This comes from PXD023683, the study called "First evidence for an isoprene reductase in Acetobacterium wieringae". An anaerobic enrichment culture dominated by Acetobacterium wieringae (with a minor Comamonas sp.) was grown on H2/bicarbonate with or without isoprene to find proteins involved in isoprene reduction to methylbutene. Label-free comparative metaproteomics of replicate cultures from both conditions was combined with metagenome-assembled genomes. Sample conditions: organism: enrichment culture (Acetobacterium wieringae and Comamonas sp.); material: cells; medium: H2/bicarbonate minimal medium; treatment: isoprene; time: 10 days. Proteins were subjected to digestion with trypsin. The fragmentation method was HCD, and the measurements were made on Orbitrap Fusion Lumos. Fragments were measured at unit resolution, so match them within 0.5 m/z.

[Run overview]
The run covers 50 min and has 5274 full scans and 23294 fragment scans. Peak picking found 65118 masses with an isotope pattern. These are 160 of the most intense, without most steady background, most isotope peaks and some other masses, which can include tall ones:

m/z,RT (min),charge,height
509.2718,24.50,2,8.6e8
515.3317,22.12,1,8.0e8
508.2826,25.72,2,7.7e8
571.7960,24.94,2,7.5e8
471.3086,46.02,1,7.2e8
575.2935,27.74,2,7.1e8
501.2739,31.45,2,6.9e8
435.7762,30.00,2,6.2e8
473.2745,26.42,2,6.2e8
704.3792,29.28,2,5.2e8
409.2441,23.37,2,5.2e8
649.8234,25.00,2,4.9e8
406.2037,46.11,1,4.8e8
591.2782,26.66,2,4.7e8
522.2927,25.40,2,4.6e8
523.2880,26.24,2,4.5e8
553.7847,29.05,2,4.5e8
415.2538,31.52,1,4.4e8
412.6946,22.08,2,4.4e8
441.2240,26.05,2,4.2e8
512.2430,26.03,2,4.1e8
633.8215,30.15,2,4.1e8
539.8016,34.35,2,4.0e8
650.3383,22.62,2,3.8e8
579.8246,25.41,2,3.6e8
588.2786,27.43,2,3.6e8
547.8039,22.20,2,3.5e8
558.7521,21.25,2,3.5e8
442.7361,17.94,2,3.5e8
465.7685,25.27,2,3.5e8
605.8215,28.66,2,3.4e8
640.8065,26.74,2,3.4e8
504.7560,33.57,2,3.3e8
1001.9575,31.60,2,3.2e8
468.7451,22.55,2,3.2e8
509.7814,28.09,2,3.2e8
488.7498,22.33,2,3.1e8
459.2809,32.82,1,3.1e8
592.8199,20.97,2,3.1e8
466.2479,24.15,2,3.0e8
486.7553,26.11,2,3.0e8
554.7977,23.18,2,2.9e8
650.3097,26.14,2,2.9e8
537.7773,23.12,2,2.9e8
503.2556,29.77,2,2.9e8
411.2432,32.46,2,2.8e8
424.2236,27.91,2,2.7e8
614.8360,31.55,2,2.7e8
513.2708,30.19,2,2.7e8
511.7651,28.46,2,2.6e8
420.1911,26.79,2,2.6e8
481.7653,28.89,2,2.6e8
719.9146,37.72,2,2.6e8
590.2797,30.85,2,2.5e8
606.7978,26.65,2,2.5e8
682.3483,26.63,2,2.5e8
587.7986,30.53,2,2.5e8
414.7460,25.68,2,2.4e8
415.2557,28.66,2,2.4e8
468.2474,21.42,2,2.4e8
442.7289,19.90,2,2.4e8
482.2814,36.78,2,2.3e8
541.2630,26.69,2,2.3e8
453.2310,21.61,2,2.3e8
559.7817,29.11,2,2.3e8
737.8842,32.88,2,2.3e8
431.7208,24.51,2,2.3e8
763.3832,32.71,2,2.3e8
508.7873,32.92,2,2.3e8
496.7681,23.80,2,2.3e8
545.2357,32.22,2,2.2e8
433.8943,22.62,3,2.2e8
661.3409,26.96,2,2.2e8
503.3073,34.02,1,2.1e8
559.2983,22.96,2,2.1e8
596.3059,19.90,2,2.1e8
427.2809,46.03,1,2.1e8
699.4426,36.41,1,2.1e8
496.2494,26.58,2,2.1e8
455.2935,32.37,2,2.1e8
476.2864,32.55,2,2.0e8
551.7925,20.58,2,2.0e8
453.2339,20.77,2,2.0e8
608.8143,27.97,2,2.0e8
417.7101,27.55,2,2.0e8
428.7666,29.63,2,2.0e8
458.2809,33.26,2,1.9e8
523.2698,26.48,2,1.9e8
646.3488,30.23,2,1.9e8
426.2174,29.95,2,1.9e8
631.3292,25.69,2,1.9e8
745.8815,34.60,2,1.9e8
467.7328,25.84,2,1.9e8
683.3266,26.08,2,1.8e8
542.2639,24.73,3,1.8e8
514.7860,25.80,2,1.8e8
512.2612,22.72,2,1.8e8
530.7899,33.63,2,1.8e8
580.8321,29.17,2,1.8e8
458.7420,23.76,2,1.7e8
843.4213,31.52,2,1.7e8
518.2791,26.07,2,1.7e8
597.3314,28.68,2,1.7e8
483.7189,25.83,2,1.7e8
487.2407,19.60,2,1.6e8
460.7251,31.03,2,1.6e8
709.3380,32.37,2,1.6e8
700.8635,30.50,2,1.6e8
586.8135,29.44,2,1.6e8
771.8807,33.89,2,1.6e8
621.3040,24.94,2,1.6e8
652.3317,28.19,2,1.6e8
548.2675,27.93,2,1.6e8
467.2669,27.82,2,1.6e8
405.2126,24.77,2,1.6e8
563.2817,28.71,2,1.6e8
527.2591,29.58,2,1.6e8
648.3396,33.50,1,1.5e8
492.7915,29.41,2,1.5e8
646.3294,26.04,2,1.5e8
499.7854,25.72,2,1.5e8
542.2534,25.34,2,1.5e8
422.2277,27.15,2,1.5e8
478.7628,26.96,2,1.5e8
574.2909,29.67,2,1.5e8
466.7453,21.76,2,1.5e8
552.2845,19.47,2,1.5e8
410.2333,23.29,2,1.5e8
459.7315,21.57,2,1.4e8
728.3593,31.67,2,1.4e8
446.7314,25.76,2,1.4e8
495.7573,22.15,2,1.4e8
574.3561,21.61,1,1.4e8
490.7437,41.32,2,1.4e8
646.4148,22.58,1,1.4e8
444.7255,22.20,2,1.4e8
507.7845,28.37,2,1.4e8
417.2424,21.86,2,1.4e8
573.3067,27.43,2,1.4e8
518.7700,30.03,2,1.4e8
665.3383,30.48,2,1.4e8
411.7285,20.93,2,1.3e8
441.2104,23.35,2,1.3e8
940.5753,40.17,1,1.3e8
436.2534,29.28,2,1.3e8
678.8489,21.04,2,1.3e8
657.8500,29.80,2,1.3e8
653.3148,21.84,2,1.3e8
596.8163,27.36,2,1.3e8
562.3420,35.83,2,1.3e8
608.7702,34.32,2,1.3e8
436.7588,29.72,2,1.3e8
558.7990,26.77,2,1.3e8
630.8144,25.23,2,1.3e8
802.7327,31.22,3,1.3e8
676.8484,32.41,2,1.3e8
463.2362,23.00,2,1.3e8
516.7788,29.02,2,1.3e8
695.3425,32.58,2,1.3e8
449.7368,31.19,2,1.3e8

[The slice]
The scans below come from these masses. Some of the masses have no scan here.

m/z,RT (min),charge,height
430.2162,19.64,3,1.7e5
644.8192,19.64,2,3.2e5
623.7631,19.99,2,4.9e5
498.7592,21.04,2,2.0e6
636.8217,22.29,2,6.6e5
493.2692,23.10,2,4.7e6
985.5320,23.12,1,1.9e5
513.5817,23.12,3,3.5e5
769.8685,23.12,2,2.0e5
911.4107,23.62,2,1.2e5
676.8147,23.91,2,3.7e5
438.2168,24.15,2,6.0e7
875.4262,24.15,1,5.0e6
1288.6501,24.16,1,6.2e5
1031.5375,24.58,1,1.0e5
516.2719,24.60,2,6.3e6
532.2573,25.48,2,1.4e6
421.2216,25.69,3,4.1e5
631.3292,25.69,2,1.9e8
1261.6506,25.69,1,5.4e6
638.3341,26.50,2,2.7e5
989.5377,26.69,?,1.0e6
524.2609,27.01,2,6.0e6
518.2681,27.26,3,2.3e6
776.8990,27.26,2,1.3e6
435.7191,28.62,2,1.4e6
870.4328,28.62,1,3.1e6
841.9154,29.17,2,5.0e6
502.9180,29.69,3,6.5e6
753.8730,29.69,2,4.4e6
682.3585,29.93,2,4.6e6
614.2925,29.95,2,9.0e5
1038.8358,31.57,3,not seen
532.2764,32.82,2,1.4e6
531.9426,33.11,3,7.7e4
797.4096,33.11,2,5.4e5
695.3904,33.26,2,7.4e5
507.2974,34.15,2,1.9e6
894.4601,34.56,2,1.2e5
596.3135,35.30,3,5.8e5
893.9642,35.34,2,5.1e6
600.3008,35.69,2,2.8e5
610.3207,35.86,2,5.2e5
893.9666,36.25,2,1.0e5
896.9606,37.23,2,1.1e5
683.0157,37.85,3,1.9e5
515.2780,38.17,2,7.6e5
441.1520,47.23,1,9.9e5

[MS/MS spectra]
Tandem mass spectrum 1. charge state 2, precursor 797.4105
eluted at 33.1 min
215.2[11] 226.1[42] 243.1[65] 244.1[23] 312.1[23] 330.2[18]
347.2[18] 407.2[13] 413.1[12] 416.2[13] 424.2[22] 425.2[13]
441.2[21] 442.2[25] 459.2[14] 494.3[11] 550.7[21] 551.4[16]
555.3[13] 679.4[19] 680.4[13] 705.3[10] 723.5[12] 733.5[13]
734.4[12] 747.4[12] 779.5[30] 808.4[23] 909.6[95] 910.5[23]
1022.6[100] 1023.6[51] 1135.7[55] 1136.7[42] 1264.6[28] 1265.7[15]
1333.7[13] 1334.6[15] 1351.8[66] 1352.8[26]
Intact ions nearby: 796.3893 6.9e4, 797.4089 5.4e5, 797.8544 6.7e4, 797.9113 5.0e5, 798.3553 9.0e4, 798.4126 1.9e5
Peaks accounted for: y3 = 347.2 | y4 = 494.3 | y5 = 551.4 | y6 = 679.4 | y7 = 808.4 | y8 = 909.6 | y9 = 1022.6 | y10 = 1135.7 | y11 = 1264.6 | y12 = 1351.8 | b2 = 243.1 | b3 = 330.2 | b4 = 459.2 | y12-18 = 1333.7 | y12-17 = 1334.6 | b2-17 = 226.1 | b3-18 = 312.1 | b4-18 = 441.2 | b4-17 = 442.2 | b5-17 = 555.3 | a2 = 215.2 | y8 M+1 = 910.5 | y9 M+1 = 1023.6 | y10 M+1 = 1136.7 | y11 M+1 = 1265.7 | y12 M+1 = 1352.8
Suggested sequence: NQSEILTEQGFTVK
Probability: 0.99

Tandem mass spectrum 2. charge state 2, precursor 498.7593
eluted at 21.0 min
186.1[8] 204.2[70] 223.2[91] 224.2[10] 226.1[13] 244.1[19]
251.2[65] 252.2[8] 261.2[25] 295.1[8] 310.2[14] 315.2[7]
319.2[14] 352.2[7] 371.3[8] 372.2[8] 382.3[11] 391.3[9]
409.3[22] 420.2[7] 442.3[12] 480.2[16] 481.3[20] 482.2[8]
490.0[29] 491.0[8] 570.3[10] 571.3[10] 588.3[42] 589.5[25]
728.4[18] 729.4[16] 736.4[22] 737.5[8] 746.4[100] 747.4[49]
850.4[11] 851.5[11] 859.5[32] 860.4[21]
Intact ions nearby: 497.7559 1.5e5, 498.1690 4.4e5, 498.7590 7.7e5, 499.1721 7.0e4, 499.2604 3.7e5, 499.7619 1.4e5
Peaks accounted for: y2 = 261.2 | y5 = 588.3 | y7 = 746.4 | y8 = 859.5 | b2 = 251.2 | b4 = 409.3 | b7 = 736.4 | b8 = 850.4 | y2-17 = 244.1 | y5-18 = 570.3 | y5-17 = 571.3 | y7-18 = 728.4 | b4-18 = 391.3 | a2 = 223.2 | parent-18^2 = 490.0 | b7 M+1 = 737.5 | y7 M+1 = 747.4 | y8 M+1 = 860.4
Suggested sequence: HIGTPTENK
Probability: 0.99

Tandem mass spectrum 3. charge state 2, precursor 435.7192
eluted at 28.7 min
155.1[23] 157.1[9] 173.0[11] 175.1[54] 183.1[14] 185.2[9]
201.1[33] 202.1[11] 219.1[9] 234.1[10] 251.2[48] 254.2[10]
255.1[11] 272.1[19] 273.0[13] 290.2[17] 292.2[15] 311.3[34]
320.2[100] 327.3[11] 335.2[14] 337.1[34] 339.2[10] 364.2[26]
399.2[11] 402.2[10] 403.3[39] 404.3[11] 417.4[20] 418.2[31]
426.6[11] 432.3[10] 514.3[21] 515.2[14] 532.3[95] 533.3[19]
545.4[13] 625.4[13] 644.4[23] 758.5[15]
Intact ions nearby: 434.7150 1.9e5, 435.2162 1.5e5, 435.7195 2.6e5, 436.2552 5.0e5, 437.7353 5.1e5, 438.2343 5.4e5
Peaks accounted for: y1 = 175.1 | y2 = 290.2 | y3 = 403.3 | y4 = 532.3 | b2 = 183.1 | b4 = 339.2 | y1-18 = 157.1 | y2-18 = 272.1 | y4-18 = 514.3 | a2 = 155.1 | y3 M+1 = 404.3 | y4 M+1 = 533.3
Suggested sequence: [Gln->pyro-Glu]-QAGVEIDR
Probability: 0.99

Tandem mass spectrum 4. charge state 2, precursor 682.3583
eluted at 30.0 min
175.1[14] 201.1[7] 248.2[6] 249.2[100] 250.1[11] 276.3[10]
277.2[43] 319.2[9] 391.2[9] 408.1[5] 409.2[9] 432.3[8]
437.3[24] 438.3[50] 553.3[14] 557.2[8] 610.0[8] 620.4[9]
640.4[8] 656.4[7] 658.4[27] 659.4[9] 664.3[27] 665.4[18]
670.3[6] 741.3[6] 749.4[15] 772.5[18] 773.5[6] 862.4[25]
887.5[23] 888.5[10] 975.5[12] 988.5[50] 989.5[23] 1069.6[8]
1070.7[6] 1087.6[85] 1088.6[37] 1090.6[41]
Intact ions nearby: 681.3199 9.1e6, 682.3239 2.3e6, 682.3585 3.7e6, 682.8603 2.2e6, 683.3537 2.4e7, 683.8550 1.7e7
Peaks accounted for: y2 = 248.2 | y3 = 319.2 | y4 = 432.3 | y6 = 658.4 | y7 = 772.5 | y8 = 887.5 | y9 = 988.5 | y10 = 1087.6 | b2 = 277.2 | y6-18 = 640.4 | y10-18 = 1069.6 | a2 = 249.2 | y6 M+1 = 659.4 | y7 M+1 = 773.5 | y8 M+1 = 888.5 | y9 M+1 = 989.5 | y10 M+1 = 1088.6
Suggested sequence: YIVTDNPEIATK
Probability: 0.99

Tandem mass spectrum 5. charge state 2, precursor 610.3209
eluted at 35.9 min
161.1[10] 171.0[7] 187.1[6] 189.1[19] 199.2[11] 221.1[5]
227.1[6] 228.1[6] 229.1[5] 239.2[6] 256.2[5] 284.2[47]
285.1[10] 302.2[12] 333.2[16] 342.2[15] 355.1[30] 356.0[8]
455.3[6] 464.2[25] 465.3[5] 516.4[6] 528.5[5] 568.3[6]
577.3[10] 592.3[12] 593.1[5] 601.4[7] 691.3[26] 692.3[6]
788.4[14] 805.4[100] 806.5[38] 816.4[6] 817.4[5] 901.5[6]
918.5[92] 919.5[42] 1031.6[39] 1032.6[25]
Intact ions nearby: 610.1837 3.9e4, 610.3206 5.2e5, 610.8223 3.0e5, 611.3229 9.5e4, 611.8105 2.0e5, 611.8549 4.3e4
Peaks accounted for: y3 = 333.2 | y4 = 464.2 | y5 = 577.3 | y6 = 691.3 | y7 = 805.4 | y8 = 918.5 | y9 = 1031.6 | y9^2 = 516.4 | b2 = 189.1 | b3 = 302.2 | y7-17 = 788.4 | y8-17 = 901.5 | b2-18 = 171.0 | b3-18 = 284.2 | a2 = 161.1 | parent-18^2 = 601.4 | y4 M+1 = 465.3 | y6 M+1 = 692.3 | y7 M+1 = 806.5 | y8 M+1 = 919.5 | y9 M+1 = 1032.6
Suggested sequence: STLLNNIMGEK
Probability: 0.99

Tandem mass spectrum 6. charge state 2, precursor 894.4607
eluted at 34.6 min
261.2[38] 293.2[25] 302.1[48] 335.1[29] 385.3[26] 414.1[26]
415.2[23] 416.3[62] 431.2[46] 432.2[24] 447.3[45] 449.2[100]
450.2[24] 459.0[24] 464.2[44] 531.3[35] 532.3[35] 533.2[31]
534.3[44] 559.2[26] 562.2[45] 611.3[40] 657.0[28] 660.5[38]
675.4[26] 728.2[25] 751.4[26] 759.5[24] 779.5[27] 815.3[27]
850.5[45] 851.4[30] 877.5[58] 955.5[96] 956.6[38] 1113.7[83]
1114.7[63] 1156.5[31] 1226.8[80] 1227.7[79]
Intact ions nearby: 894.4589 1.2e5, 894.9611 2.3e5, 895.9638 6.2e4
Peaks accounted for: y4 = 416.3 | y5 = 531.3 | y6 = 660.5 | y7 = 759.5 | y9 = 955.5 | y11 = 1113.7 | y12 = 1226.8 | b3 = 302.1 | b4 = 449.2 | b5 = 562.2 | b6 = 675.4 | b4-18 = 431.2 | b8-18 = 815.3 | a5 = 534.3 | b4 M+1 = 450.2 | y9 M+1 = 956.6 | y11 M+1 = 1114.7
Suggested sequence: DGEM[Oxidation]IIGTPVVEN[Deamidated]AVVK
Probability: 0.98

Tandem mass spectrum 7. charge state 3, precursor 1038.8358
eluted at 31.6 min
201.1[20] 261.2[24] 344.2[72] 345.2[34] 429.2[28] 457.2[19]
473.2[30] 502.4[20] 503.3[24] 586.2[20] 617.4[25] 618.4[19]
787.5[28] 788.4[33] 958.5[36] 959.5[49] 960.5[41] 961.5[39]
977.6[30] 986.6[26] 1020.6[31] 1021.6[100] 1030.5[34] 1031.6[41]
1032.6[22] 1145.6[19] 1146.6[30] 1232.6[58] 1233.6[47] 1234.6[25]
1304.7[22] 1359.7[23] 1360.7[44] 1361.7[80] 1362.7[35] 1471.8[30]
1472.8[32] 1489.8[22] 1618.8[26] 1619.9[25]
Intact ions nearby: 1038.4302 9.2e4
Peaks accounted for: no ion series assigned
Suggested sequence: no confident match

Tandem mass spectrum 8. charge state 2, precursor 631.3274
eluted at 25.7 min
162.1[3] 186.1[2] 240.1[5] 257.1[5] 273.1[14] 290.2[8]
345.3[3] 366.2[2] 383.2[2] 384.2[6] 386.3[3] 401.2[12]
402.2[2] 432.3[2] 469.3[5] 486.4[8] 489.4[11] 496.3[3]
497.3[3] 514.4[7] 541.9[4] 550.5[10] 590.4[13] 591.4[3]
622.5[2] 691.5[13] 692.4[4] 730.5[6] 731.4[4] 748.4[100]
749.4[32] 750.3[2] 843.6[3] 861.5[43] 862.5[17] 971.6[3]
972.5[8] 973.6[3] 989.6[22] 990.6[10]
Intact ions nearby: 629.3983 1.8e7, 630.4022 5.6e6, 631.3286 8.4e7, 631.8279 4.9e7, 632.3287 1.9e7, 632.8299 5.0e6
Peaks accounted for: y3 = 345.3 | y4 = 432.3 | y5 = 489.4 | y6 = 590.4 | y7 = 691.5 | y8 = 748.4 | y9 = 861.5 | y10 = 989.6 | b3 = 273.1 | b4 = 401.2 | b5 = 514.4 | y8-18 = 730.5 | y9-18 = 843.6 | y10-18 = 971.6 | y10-17 = 972.5 | y11-18^2 = 550.5 | b4-18 = 383.2 | b4-17 = 384.2 | b5-18 = 496.3 | b5-17 = 497.3 | parent-18^2 = 622.5 | b4 M+1 = 402.2 | y6 M+1 = 591.4 | y7 M+1 = 692.4 | y8 M+1 = 749.4 | y9 M+1 = 862.5 | y10-17 M+1 = 973.6 | y10 M+1 = 990.6
Suggested sequence: SGQQLGTTGSGLR
Probability: 0.99

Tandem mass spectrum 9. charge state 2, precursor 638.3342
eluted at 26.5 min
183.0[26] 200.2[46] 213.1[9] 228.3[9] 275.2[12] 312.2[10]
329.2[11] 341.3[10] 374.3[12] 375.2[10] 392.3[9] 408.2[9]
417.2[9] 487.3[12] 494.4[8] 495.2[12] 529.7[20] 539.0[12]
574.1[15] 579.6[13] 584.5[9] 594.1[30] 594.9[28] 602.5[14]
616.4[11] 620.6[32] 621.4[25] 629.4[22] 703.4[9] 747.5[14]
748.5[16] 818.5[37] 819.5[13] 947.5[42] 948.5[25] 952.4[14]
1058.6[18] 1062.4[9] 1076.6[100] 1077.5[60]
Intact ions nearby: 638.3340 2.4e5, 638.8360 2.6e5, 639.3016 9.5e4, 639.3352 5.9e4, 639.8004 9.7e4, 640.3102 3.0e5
Peaks accounted for: y2 = 275.2 | y3 = 374.3 | y4 = 487.3 | y5 = 616.4 | y6 = 747.5 | y7 = 818.5 | y8 = 947.5 | y9 = 1076.6 | y9^2 = 539.0 | b2 = 200.2 | b3 = 329.2 | y9-18 = 1058.6 | b2-17 = 183.0 | b3-17 = 312.2 | parent-18^2 = 629.4 | y7 M+1 = 819.5 | y8 M+1 = 948.5 | y9 M+1 = 1077.5
Suggested sequence: AQEEAMEIVKK
Probability: 0.99

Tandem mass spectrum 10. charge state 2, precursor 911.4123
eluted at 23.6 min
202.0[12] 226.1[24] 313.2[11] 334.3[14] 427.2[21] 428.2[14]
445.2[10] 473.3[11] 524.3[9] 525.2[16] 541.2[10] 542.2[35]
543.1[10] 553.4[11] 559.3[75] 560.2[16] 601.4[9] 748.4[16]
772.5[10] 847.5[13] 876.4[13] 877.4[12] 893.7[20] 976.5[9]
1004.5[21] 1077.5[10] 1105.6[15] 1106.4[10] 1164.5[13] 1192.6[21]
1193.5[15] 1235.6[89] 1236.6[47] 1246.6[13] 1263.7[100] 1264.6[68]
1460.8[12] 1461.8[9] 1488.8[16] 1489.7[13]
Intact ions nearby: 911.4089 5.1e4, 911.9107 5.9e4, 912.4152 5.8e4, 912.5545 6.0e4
Peaks accounted for: y3 = 334.3 | y5 = 559.3 | b4 = 473.3 | b6 = 601.4 | b7 = 748.4 | b8 = 876.4 | b9 = 1004.5 | b10 = 1105.6 | b10^2 = 553.4 | b11 = 1192.6 | b12 = 1263.7 | b14 = 1488.8 | y5-18 = 541.2 | y5-17 = 542.2 | b12-17 = 1246.6 | a9 = 976.5 | a10 = 1077.5 | a12 = 1235.6 | y4-17 or a4 = 445.2 | y5-17 M+1 = 543.1 | y5 M+1 = 560.2 | b10 M+1 = 1106.4 | b11 M+1 = 1193.5 | b12 M+1 = 1264.6 | b14 M+1 = 1489.7
Suggested sequence: RDSNAGFQQTSAPQSNN
Probability: 0.99

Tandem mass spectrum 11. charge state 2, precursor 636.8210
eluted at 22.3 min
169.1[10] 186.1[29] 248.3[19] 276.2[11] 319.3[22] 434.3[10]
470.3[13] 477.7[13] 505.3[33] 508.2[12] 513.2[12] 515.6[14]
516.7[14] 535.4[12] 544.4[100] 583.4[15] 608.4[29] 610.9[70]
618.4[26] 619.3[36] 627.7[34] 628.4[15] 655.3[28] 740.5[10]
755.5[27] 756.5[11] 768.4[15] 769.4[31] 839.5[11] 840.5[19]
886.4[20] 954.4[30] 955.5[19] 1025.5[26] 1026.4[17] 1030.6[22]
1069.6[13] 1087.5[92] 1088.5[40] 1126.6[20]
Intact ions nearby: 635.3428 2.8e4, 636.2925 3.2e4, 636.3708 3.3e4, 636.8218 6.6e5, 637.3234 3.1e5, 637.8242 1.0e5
Peaks accounted for: y2 = 248.3 | y3 = 319.3 | y4 = 434.3 | y5 = 505.3 | y6 = 618.4 | y7 = 755.5 | y8 = 886.4 | y10 = 1030.6 | y11 = 1087.5 | y11^2 = 544.4 | y12^2 = 608.4 | b2 = 186.1 | b7 = 655.3 | b8 = 768.4 | b9 = 839.5 | b10 = 954.4 | b11 = 1025.5 | b12 = 1126.6 | y11-18 = 1069.6 | y11-18^2 = 535.4 | b2-17 = 169.1 | a8 = 740.5 | parent-18^2 = 627.7 | y7 M+1 = 756.5 | b11 M+1 = 1026.4 | y11 M+1 = 1088.5
Suggested sequence: GKGGSMHIADATK
Probability: 0.99

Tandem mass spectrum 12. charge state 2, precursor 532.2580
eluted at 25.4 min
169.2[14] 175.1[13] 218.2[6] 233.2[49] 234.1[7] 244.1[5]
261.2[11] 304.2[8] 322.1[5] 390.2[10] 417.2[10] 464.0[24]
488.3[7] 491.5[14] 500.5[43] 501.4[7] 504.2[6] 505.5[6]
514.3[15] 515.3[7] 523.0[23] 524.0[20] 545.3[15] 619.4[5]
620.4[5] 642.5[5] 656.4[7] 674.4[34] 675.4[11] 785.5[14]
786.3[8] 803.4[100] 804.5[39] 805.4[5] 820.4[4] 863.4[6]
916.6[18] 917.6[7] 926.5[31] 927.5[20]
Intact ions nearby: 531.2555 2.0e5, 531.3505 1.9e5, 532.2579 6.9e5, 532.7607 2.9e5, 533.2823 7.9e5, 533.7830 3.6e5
Peaks accounted for: y1 = 175.1 | y2 = 304.2 | y3 = 417.2 | y4 = 545.3 | y5 = 674.4 | y6 = 803.4 | y7 = 916.6 | b2 = 261.2 | b3 = 390.2 | y5-18 = 656.4 | b2-17 = 244.1 | a2 = 233.2 | y5 M+1 = 675.4 | y6 M+1 = 804.5 | y7 M+1 = 917.6
Suggested sequence: M[Oxidation]IEEQIER
Probability: 0.99

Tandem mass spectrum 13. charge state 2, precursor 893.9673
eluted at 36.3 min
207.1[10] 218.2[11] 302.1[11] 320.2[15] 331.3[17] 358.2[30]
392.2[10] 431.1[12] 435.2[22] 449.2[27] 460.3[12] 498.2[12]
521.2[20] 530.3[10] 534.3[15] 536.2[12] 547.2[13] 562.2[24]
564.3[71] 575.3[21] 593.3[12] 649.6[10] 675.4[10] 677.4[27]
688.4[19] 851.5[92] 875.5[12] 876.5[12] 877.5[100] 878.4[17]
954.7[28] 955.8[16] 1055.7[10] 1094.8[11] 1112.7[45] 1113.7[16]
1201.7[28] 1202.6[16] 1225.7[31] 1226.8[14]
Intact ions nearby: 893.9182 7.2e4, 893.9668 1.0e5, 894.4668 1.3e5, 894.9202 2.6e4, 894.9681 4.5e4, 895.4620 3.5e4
Compared with scan 6, this peptide measures about 0.99 Da lighter. The peaks in common include scan 6's b3, b4, b5 and b6.
Peaks accounted for: y5 = 530.3 | y9 = 954.7 | y10 = 1055.7 | y11 = 1112.7 | y12 = 1225.7 | b3 = 302.1 | b4 = 449.2 | b5 = 562.2 | b6 = 675.4 | b4-18 = 431.1 | a5 = 534.3 | y9 M+1 = 955.8 | y11 M+1 = 1113.7 | y12 M+1 = 1226.8
Suggested sequence: DGEM[Oxidation]IIGTPVVENAVVK
Probability: 0.90

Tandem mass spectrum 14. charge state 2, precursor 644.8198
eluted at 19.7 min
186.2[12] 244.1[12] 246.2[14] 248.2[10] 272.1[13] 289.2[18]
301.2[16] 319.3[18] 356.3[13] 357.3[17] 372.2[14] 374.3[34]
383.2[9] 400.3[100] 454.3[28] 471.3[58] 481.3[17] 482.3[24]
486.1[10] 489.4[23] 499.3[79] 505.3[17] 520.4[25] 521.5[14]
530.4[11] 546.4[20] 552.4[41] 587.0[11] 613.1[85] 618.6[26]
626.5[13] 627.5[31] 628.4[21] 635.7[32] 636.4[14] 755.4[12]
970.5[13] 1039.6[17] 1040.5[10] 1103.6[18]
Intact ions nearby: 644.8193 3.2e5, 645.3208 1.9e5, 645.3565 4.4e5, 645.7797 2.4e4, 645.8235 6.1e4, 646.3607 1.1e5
Against scan 11, this peptide measures about 16.00 Da heavier. Recurring here: that scan's b2, y2, y3, y5, y6 and y7. Shifted by that mass, divided by the ion's charge: scan 11's b10 to 970.5, y11 to 1103.6, y11^2 to 552.4.
Peaks accounted for: y2 = 248.2 | y3 = 319.3 | y5 = 505.3 | y6 = 618.6 | y7 = 755.4 | y11 = 1103.6 | y11^2 = 552.4 | b2 = 186.2 | b10 = 970.5 | a4 = 272.1 | parent-18^2 = 635.7
Suggested sequence: GKGGSM[Oxidation]HIADATK
Probability: 0.99

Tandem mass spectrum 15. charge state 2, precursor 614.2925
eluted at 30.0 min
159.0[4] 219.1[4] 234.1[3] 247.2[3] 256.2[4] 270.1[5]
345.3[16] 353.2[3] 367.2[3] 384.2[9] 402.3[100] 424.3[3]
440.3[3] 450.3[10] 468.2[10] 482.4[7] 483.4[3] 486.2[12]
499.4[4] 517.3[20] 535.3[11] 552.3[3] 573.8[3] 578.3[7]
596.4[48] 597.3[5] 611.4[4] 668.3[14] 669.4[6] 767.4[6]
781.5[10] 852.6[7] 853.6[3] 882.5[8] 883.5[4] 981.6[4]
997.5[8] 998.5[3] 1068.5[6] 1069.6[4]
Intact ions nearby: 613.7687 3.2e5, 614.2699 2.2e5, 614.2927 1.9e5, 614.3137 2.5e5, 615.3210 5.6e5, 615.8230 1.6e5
Peaks accounted for: y3 = 345.3 | y4 = 482.4 | y5 = 611.4 | y7 = 781.5 | y8 = 852.6 | y9 = 981.6 | b2 = 247.2 | b5-18 = 486.2 | a2 = 219.1 | y8 M+1 = 853.6
Suggested sequence: DMEAGIEHLGR
Probability: 0.80

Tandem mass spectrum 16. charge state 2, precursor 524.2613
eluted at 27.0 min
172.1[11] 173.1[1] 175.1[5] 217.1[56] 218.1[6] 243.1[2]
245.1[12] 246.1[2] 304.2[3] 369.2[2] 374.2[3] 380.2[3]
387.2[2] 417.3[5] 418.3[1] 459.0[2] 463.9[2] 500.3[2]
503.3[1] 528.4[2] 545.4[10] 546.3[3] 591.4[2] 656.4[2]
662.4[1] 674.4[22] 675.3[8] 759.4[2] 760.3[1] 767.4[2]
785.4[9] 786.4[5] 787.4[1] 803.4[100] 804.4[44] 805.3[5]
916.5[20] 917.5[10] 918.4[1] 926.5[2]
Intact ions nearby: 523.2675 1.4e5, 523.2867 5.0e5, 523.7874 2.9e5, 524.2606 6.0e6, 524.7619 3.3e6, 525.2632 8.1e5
Relative to scan 12, this peptide measures about 15.99 Da lighter. Shared peaks include scan 12's y1, y2, y3, y4, y5, y6 and y7. Moved by the same mass: that scan's b2 to 245.1, b3 to 374.2.
Peaks accounted for: y1 = 175.1 | y2 = 304.2 | y3 = 417.3 | y4 = 545.4 | y5 = 674.4 | y6 = 803.4 | y7 = 916.5 | y7^2 = 459.0 | b2 = 245.1 | b3 = 374.2 | b4 = 503.3 | y4-17 = 528.4 | y5-18 = 656.4 | y6-18 = 785.4 | a2 = 217.1 | y3 M+1 = 418.3 | y4 M+1 = 546.3 | y5 M+1 = 675.3 | y6 M+1 = 804.4 | y7 M+1 = 917.5
Suggested sequence: MIEEQIER
Probability: 0.99

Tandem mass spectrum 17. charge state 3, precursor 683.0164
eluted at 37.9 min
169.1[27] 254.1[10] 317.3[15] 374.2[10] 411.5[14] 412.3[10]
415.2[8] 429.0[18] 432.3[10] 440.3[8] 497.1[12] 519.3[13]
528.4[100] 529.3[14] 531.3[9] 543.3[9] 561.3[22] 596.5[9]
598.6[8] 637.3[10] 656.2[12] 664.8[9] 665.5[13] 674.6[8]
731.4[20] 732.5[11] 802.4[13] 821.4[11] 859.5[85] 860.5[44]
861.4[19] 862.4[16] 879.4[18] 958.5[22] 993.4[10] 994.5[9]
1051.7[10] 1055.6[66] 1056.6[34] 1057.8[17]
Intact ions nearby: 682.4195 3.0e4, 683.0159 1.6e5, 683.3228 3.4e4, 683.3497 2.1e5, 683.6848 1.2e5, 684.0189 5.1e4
Peaks accounted for: y3 = 317.3 | y4 = 432.3 | y5 = 561.3 | y7 = 731.4 | y8 = 802.4 | y9 = 859.5 | y10 = 958.5 | y11 = 1055.6 | y11^2 = 528.4 | b9 = 879.4 | b10^2 = 497.1 | y4-17 = 415.2 | y5-18 = 543.3 | y11-18^2 = 519.3 | b5-18 = 531.3 | a4 = 374.2 | y7 M+1 = 732.5 | y9 M+1 = 860.5 | y11 M+1 = 1056.6
Suggested sequence: TQTAFSEGGLPVGAGLEDLGK
Probability: 0.99

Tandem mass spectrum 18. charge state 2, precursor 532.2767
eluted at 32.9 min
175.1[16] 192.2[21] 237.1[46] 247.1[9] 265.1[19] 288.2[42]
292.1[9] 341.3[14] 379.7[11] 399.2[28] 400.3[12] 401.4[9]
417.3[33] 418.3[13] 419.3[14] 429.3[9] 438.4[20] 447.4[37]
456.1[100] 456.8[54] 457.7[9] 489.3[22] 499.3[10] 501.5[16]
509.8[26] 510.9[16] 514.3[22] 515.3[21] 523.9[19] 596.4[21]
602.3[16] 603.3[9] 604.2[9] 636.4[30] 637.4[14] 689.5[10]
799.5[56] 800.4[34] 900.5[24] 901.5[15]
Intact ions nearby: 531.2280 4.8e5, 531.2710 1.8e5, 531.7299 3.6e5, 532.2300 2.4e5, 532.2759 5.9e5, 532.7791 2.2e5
Peaks accounted for: y4 = 418.3 | y5 = 489.3 | y6 = 636.4 | y7 = 799.5 | y8 = 900.5 | b2 = 265.1 | b2-18 = 247.1 | a2 = 237.1 | y6 M+1 = 637.4 | y7 M+1 = 800.4 | y8 M+1 = 901.5
Suggested sequence: YTYFASIAK
Probability: 0.99

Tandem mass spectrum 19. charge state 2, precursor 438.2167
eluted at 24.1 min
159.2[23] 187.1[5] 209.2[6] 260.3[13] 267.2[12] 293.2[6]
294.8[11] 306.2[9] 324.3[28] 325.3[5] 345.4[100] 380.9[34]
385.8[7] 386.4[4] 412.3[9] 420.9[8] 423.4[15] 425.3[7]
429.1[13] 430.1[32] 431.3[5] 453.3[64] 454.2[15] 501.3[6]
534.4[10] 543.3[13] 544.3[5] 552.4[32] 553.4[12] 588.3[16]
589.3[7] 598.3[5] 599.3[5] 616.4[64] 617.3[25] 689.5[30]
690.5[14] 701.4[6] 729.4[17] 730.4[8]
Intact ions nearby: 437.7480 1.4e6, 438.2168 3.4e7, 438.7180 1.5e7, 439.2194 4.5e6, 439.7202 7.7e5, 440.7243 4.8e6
Peaks accounted for: y2 = 260.3 | y3 = 423.4 | y4 = 552.4 | y5 = 689.5 | y5^2 = 345.4 | y6^2 = 380.9 | b2 = 187.1 | b3 = 324.3 | b4 = 453.3 | b5 = 616.4 | b6 = 729.4 | y4-18 = 534.4 | b3-18 = 306.2 | b5-18 = 598.3 | a2 = 159.2 | a4 = 425.3 | a5 = 588.3 | a6 = 701.4 | parent-18^2 = 429.1 | parent-17^2 = 430.1 | b4 M+1 = 454.2 | y4 M+1 = 553.4 | b5 M+1 = 617.3 | y5 M+1 = 690.5 | b6 M+1 = 730.4
Suggested sequence: DAHEYLK
Probability: 0.99

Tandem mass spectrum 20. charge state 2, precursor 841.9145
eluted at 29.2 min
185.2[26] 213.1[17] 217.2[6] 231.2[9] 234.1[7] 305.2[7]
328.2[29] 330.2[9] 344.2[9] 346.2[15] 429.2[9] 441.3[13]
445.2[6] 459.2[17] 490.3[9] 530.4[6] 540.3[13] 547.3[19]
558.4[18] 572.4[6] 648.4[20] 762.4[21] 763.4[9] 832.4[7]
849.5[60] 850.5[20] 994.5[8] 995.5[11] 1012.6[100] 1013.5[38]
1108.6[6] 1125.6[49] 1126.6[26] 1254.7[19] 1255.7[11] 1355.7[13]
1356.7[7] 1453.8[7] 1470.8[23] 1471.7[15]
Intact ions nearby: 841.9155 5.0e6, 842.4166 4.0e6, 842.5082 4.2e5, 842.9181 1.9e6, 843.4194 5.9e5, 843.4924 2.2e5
Peaks accounted for: y2 = 234.1 | y3 = 305.2 | y5 = 490.3 | y6 = 547.3 | y7 = 648.4 | y8 = 762.4 | y9 = 849.5 | y10 = 1012.6 | y11 = 1125.6 | y12 = 1254.7 | y13 = 1355.7 | y14 = 1470.8 | b2 = 213.1 | b3 = 328.2 | b4 = 429.2 | b5 = 558.4 | y2-17 = 217.2 | y9-17 = 832.4 | y10-18 = 994.5 | y10-17 = 995.5 | y14-17 = 1453.8 | b5-18 = 540.3 | a2 = 185.2 | y8 M+1 = 763.4 | y9 M+1 = 850.5 | y10 M+1 = 1013.5 | y11 M+1 = 1126.6 | y12 M+1 = 1255.7 | y13 M+1 = 1356.7 | y14 M+1 = 1471.7
Suggested sequence: VLDTEIYSNTGGQASK
Probability: 0.99

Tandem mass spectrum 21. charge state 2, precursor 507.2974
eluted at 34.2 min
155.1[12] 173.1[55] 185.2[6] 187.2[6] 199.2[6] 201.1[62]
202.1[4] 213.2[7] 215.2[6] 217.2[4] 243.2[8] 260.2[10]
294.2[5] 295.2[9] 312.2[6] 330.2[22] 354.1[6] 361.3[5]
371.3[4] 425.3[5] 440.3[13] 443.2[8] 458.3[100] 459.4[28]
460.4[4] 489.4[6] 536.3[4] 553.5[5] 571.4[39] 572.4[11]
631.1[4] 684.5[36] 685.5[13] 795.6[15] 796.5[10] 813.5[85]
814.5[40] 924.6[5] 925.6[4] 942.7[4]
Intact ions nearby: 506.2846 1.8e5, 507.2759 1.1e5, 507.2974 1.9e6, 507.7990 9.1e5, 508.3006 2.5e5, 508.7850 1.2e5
Peaks accounted for: y2 = 260.2 | y3 = 361.3 | y4 = 458.3 | y5 = 571.4 | y6 = 684.5 | y7 = 813.5 | y8 = 942.7 | b2 = 201.1 | b3 = 330.2 | b4 = 443.2 | y2-17 = 243.2 | y4-18 = 440.3 | y5-18 = 553.5 | y7-18 = 795.6 | y8-18 = 924.6 | b3-18 = 312.2 | b4-18 = 425.3 | a2 = 173.1 | y4 M+1 = 459.4 | y5 M+1 = 572.4 | y6 M+1 = 685.5 | y7 M+1 = 814.5
Suggested sequence: AEELLPTLK
Probability: 0.99

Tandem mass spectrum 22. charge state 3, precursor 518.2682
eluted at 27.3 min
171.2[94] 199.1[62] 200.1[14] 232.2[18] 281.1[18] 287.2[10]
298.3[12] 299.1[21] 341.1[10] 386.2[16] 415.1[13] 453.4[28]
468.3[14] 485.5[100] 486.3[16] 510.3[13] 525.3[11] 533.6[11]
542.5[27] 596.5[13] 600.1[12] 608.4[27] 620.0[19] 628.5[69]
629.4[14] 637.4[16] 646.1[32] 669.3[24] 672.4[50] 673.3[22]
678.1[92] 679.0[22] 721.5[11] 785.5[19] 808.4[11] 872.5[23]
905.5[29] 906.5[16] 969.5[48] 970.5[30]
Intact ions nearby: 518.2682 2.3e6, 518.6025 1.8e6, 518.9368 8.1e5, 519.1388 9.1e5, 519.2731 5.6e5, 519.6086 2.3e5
Peaks accounted for: y2 = 232.2 | y4 = 468.3 | y6 = 672.4 | y7 = 785.5 | y8 = 872.5 | y9 = 969.5 | y9^2 = 485.5 | y10^2 = 542.5 | y11^2 = 600.1 | y12^2 = 628.5 | y13^2 = 678.1 | b2 = 199.1 | b3 = 298.3 | b7^2 = 341.1 | a2 = 171.2 | y6 M+1 = 673.3 | y9 M+1 = 970.5
Suggested sequence: VVVGDNPSLGM[Oxidation]HVGR
Probability: 0.99

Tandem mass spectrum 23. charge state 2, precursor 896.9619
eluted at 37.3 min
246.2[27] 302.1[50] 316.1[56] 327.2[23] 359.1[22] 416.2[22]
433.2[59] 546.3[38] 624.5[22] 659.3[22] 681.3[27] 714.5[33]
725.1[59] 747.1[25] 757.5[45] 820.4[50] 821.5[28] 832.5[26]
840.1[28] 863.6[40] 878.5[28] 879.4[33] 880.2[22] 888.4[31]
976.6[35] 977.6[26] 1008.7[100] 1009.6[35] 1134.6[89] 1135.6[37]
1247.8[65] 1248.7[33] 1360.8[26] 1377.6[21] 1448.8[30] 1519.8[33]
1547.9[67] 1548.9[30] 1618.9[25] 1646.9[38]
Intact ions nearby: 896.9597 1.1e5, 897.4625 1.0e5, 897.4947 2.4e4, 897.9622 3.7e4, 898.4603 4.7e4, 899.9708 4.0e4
Peaks accounted for: y2 = 246.2 | y4 = 416.2 | y6 = 681.3 | y8 = 879.4 | y9 = 976.6 | y11 = 1134.6 | y12 = 1247.8 | y12^2 = 624.5 | y13 = 1360.8 | b3 = 302.1 | b4 = 433.2 | b5 = 546.3 | b6 = 659.3 | b13 = 1377.6 | b14 = 1448.8 | b15 = 1547.9 | b16 = 1646.9 | y3-18 = 327.2 | a16 = 1618.9 | parent-18^2 = 888.4 | y8 M+1 = 880.2 | y9 M+1 = 977.6 | y11 M+1 = 1135.6 | y12 M+1 = 1248.7 | b15 M+1 = 1548.9
Suggested sequence: DGEMIIGTPVVENAVVK + a sodium ion in place of a proton (+21.982 Da) (site open)
Probability: 0.90

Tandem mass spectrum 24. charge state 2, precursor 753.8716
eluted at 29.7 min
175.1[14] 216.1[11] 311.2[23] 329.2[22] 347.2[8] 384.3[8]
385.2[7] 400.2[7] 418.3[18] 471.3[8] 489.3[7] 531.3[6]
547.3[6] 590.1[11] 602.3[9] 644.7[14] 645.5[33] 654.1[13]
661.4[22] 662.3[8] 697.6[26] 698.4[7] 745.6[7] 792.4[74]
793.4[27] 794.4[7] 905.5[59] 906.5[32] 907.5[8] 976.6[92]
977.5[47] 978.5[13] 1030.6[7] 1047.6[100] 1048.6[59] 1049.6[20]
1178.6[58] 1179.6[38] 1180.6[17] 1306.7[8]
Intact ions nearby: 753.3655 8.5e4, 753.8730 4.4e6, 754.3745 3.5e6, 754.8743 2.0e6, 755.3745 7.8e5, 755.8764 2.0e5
Peaks accounted for: y1 = 175.1 | y3 = 418.3 | y4 = 547.3 | y5 = 661.4 | y6 = 792.4 | y7 = 905.5 | y8 = 976.6 | y9 = 1047.6 | y10 = 1178.6 | y10^2 = 590.1 | y11 = 1306.7 | y11^2 = 654.1 | y12^2 = 697.6 | b3 = 329.2 | b5 = 531.3 | b6 = 602.3 | y3-18 = 400.2 | y9-17 = 1030.6 | b3-18 = 311.2 | y5 M+1 = 662.3 | y6 M+1 = 793.4 | y7 M+1 = 906.5 | y8 M+1 = 977.5 | y9 M+1 = 1048.6 | y10 M+1 = 1179.6
Suggested sequence: LSQMAAIMNEKDR
Probability: 0.99

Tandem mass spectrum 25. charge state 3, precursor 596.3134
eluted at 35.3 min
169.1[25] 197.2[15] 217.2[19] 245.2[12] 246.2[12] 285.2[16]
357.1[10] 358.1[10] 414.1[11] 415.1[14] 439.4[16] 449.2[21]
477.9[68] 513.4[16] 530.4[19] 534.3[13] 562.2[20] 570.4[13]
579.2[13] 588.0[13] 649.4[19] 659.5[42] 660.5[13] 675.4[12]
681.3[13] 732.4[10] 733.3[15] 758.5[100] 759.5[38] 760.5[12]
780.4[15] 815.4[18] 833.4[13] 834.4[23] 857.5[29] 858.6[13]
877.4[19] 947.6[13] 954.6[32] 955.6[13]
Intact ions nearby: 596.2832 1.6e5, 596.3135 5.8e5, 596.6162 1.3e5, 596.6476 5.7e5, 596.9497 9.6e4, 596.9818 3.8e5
Same neutral mass as scan 13, in a different charge state. Recurring here: that scan's b4, b5, b6, y5 and y9.
Peaks accounted for: y2 = 246.2 | y5 = 530.4 | y6 = 659.5 | y7 = 758.5 | y8 = 857.5 | y9 = 954.6 | y9^2 = 477.9 | b4 = 449.2 | b5 = 562.2 | b6 = 675.4 | b7 = 732.4 | b8 = 833.4 | y5-17 = 513.4 | b8-18 = 815.4 | y6 M+1 = 660.5 | y7 M+1 = 759.5 | y8 M+1 = 858.6 | y9 M+1 = 955.6
Suggested sequence: DGEM[Oxidation]IIGTPVVENAVVK
Probability: 0.99

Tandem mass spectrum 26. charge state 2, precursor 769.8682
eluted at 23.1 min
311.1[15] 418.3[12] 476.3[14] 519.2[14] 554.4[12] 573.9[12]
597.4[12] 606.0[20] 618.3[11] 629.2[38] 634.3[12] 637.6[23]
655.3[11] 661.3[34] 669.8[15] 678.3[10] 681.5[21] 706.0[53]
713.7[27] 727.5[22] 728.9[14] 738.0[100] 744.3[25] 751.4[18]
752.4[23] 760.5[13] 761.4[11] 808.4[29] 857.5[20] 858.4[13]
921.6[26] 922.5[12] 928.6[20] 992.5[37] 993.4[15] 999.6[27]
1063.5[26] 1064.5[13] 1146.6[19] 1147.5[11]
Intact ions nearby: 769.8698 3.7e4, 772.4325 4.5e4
Relative to scan 24, the neutral mass is about 31.99 Da heavier. Shared peaks include that scan's y3 and y5. Moved by the same mass, divided by the ion's charge: scan 24's y10^2 to 606.0, y11^2 to 669.8.
Peaks accounted for: y3 = 418.3 | y5 = 661.3 | y6 = 808.4 | y7 = 921.6 | y8 = 992.5 | y9 = 1063.5 | y10^2 = 606.0 | y11^2 = 669.8 | b4 = 476.3 | b6 = 618.3 | b3-18 = 311.1 | y7 M+1 = 922.5 | y8 M+1 = 993.4 | y9 M+1 = 1064.5
Suggested sequence: LSQM[Oxidation]AAIM[Oxidation]NEKDR
Probability: 0.99

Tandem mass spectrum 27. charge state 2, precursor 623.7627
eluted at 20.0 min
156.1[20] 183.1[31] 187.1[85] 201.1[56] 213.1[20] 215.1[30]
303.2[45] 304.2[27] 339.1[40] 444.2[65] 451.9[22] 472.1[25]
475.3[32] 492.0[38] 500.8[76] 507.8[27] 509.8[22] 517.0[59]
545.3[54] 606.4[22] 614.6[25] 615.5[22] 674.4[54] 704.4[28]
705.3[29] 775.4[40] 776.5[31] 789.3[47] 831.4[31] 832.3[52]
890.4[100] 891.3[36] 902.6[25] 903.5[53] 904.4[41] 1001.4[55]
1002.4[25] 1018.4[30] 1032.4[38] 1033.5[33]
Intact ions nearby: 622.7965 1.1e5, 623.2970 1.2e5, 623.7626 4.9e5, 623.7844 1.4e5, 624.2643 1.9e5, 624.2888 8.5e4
Peaks accounted for: y1 = 156.1 | y2 = 213.1 | y5 = 444.2 | y6 = 545.3 | y7 = 674.4 | y8 = 789.3 | y9 = 890.4 | y10 = 1018.4 | y10^2 = 509.8 | b3-18 = 339.1 | a2 = 201.1 | parent-18^2 = 614.6 | y9 M+1 = 891.3
Suggested sequence: EVQTDETGSSGH
Probability: 0.99

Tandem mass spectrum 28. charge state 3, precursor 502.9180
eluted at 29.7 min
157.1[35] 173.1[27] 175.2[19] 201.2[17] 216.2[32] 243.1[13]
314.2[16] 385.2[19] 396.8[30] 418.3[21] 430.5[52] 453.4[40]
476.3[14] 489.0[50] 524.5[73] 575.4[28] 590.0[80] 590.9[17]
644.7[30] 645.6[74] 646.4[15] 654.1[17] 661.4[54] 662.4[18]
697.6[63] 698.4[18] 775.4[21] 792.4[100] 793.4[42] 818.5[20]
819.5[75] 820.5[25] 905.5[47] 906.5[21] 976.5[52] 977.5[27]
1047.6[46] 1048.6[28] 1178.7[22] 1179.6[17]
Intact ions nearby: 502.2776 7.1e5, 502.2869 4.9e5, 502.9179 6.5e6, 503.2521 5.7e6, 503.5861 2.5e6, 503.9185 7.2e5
Same neutral mass as scan 24, in a different charge state and at about the same time. Recurring here: scan 24's y6, y7, y8, y9, y10, y10^2, y11^2 and y12^2.
Peaks accounted for: y1 = 175.2 | y3 = 418.3 | y5 = 661.4 | y6 = 792.4 | y6^2 = 396.8 | y7 = 905.5 | y7^2 = 453.4 | y8 = 976.5 | y8^2 = 489.0 | y9 = 1047.6 | y9^2 = 524.5 | y10 = 1178.7 | y10^2 = 590.0 | y11^2 = 654.1 | y12^2 = 697.6 | b2 = 201.2 | y1-18 = 157.1 | y6-17 = 775.4 | a2 = 173.1 | a8 = 818.5 | y5 M+1 = 662.4 | y6 M+1 = 793.4 | y7 M+1 = 906.5 | y8 M+1 = 977.5 | y9 M+1 = 1048.6 | y10 M+1 = 1179.6
Suggested sequence: LSQMAAIMNEKDR
Probability: 0.99

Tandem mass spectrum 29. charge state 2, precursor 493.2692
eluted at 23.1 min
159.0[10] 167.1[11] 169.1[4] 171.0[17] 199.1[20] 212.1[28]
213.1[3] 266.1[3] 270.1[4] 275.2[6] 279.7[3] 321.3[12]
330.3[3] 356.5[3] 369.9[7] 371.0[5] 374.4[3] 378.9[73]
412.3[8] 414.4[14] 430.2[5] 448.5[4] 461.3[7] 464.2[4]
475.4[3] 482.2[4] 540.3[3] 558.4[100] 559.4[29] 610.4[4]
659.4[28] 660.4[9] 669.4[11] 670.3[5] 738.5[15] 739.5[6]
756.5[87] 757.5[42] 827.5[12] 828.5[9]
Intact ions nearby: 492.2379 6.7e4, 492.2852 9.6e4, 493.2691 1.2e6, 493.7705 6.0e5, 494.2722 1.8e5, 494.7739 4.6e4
Peaks accounted for: y2 = 275.2 | y3 = 374.4 | y4 = 461.3 | y5 = 558.4 | y5^2 = 279.7 | y6 = 659.4 | y6^2 = 330.3 | y7 = 756.5 | y7^2 = 378.9 | y8 = 827.5 | y8^2 = 414.4 | b2 = 159.0 | y5-18 = 540.3 | y6-18^2 = 321.3 | y7-18 = 738.5 | b3-18 = 212.1 | y5 M+1 = 559.4 | y6 M+1 = 660.4 | y7 M+1 = 757.5
Suggested sequence: ASAPTPSVQK
Probability: 0.99

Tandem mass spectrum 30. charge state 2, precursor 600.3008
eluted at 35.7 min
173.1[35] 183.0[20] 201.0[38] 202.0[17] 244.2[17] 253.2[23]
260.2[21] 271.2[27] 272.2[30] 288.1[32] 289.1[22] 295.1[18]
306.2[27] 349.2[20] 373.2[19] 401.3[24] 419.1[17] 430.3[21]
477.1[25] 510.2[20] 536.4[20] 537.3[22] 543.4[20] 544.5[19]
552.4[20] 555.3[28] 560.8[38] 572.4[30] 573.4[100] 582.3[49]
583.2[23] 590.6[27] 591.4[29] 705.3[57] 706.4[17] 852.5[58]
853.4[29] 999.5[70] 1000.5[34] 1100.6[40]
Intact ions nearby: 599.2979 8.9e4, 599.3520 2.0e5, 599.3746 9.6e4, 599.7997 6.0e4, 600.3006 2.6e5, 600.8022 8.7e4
Peaks accounted for: y3 = 349.2 | y6 = 705.3 | y7 = 852.5 | y8 = 999.5 | y9 = 1100.6 | b2 = 201.0 | y2-18 = 244.2 | y5-18 = 572.4 | a2 = 173.1 | y4 or b4-18 = 477.1 | parent-18^2 = 591.4 | y6 M+1 = 706.4 | y7 M+1 = 853.4 | y8 M+1 = 1000.5
Suggested sequence: VTFFDIQSDK
Probability: 0.99

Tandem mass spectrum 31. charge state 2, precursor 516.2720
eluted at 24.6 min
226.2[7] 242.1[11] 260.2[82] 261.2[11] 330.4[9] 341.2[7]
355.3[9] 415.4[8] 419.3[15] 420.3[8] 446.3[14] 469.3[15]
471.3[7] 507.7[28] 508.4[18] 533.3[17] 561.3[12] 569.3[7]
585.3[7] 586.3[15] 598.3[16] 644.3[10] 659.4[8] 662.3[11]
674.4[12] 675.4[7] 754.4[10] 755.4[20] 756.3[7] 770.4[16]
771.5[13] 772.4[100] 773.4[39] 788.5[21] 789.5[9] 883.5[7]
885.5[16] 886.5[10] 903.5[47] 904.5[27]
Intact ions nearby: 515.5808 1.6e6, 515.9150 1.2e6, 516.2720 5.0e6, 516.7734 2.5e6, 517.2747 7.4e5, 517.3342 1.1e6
Peaks accounted for: y2 = 260.2 | y4 = 446.3 | y5 = 561.3 | y6 = 674.4 | y7 = 788.5 | y8 = 903.5 | b4 = 471.3 | b5 = 586.3 | b7 = 772.4 | b8 = 885.5 | y2-18 = 242.1 | y7-18 = 770.4 | b2-18 = 226.2 | b3-17 = 341.2 | b5-17 = 569.3 | b7-18 = 754.4 | b7-17 = 755.4 | y6 M+1 = 675.4 | b7-17 M+1 = 756.3 | b7 M+1 = 773.4 | y7 M+1 = 789.5 | y8 M+1 = 904.5
Suggested sequence: KDNLDADIK
Probability: 0.99

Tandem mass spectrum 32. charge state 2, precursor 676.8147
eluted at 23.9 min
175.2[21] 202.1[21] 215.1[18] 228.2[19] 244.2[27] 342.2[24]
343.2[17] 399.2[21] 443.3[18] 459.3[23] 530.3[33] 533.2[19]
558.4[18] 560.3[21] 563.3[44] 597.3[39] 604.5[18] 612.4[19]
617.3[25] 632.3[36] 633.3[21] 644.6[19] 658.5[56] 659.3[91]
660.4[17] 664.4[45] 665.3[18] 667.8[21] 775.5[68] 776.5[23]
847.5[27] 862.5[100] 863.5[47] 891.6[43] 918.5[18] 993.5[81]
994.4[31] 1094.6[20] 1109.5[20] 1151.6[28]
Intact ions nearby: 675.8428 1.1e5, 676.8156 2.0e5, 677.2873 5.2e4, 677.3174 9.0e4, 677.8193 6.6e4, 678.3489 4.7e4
Peaks accounted for: y1 = 175.2 | y5 = 530.3 | y8 = 775.5 | y9 = 862.5 | y10 = 993.5 | y11 = 1094.6 | y12 = 1151.6 | b2 = 202.1 | b4-18 = 342.2 | b6-18 = 560.3 | y6 or b7-18 = 617.3 | parent-18^2 = 667.8 | y8 M+1 = 776.5 | y9 M+1 = 863.5 | y10 M+1 = 994.4
Suggested sequence: SNGTMSGTSGQGLR
Probability: 0.99

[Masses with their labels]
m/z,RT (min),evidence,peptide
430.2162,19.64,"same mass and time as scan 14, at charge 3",GKGGSM[Oxidation]HIADATK
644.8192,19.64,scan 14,GKGGSM[Oxidation]HIADATK
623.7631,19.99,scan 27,EVQTDETGSSGH
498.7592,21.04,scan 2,HIGTPTENK
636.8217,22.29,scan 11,GKGGSMHIADATK
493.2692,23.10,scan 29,ASAPTPSVQK
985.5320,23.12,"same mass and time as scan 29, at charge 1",ASAPTPSVQK
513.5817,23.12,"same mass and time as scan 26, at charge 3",LSQM[Oxidation]AAIM[Oxidation]NEKDR
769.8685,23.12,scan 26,LSQM[Oxidation]AAIM[Oxidation]NEKDR
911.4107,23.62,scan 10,RDSNAGFQQTSAPQSNN
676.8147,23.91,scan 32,SNGTMSGTSGQGLR
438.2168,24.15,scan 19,DAHEYLK
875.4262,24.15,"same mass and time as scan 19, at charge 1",DAHEYLK
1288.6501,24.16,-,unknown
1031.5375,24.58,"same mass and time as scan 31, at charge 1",KDNLDADIK
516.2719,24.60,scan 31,KDNLDADIK
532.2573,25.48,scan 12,M[Oxidation]IEEQIER
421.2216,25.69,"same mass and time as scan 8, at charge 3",SGQQLGTTGSGLR
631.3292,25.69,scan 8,SGQQLGTTGSGLR
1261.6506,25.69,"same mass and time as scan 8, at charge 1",SGQQLGTTGSGLR
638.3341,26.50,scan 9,AQEEAMEIVKK
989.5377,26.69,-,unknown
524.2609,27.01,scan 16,MIEEQIER
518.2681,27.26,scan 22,VVVGDNPSLGM[Oxidation]HVGR
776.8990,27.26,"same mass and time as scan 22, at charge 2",VVVGDNPSLGM[Oxidation]HVGR
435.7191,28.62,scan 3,[Gln->pyro-Glu]-QAGVEIDR
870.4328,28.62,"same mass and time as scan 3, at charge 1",[Gln->pyro-Glu]-QAGVEIDR
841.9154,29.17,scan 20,VLDTEIYSNTGGQASK
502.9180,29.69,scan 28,LSQMAAIMNEKDR
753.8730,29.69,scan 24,LSQMAAIMNEKDR
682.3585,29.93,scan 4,YIVTDNPEIATK
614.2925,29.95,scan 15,DMEAGIEHLGR (uncertain)
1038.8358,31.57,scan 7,unknown
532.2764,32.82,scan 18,YTYFASIAK
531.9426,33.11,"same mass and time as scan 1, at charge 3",NQSEILTEQGFTVK
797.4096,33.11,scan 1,NQSEILTEQGFTVK
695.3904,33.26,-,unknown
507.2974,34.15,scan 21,AEELLPTLK
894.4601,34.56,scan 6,DGEM[Oxidation]IIGTPVVEN[Deamidated]AVVK
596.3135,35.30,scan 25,DGEM[Oxidation]IIGTPVVENAVVK
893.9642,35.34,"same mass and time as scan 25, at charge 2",DGEM[Oxidation]IIGTPVVENAVVK
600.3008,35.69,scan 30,VTFFDIQSDK
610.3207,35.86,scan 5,STLLNNIMGEK
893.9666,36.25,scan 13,DGEM[Oxidation]IIGTPVVENAVVK
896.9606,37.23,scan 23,"DGEMIIGTPVVENAVVK and a sodium ion in place of a proton (+21.982 Da), position not fixed by the fragments"
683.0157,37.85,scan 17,TQTAFSEGGLPVGAGLEDLGK
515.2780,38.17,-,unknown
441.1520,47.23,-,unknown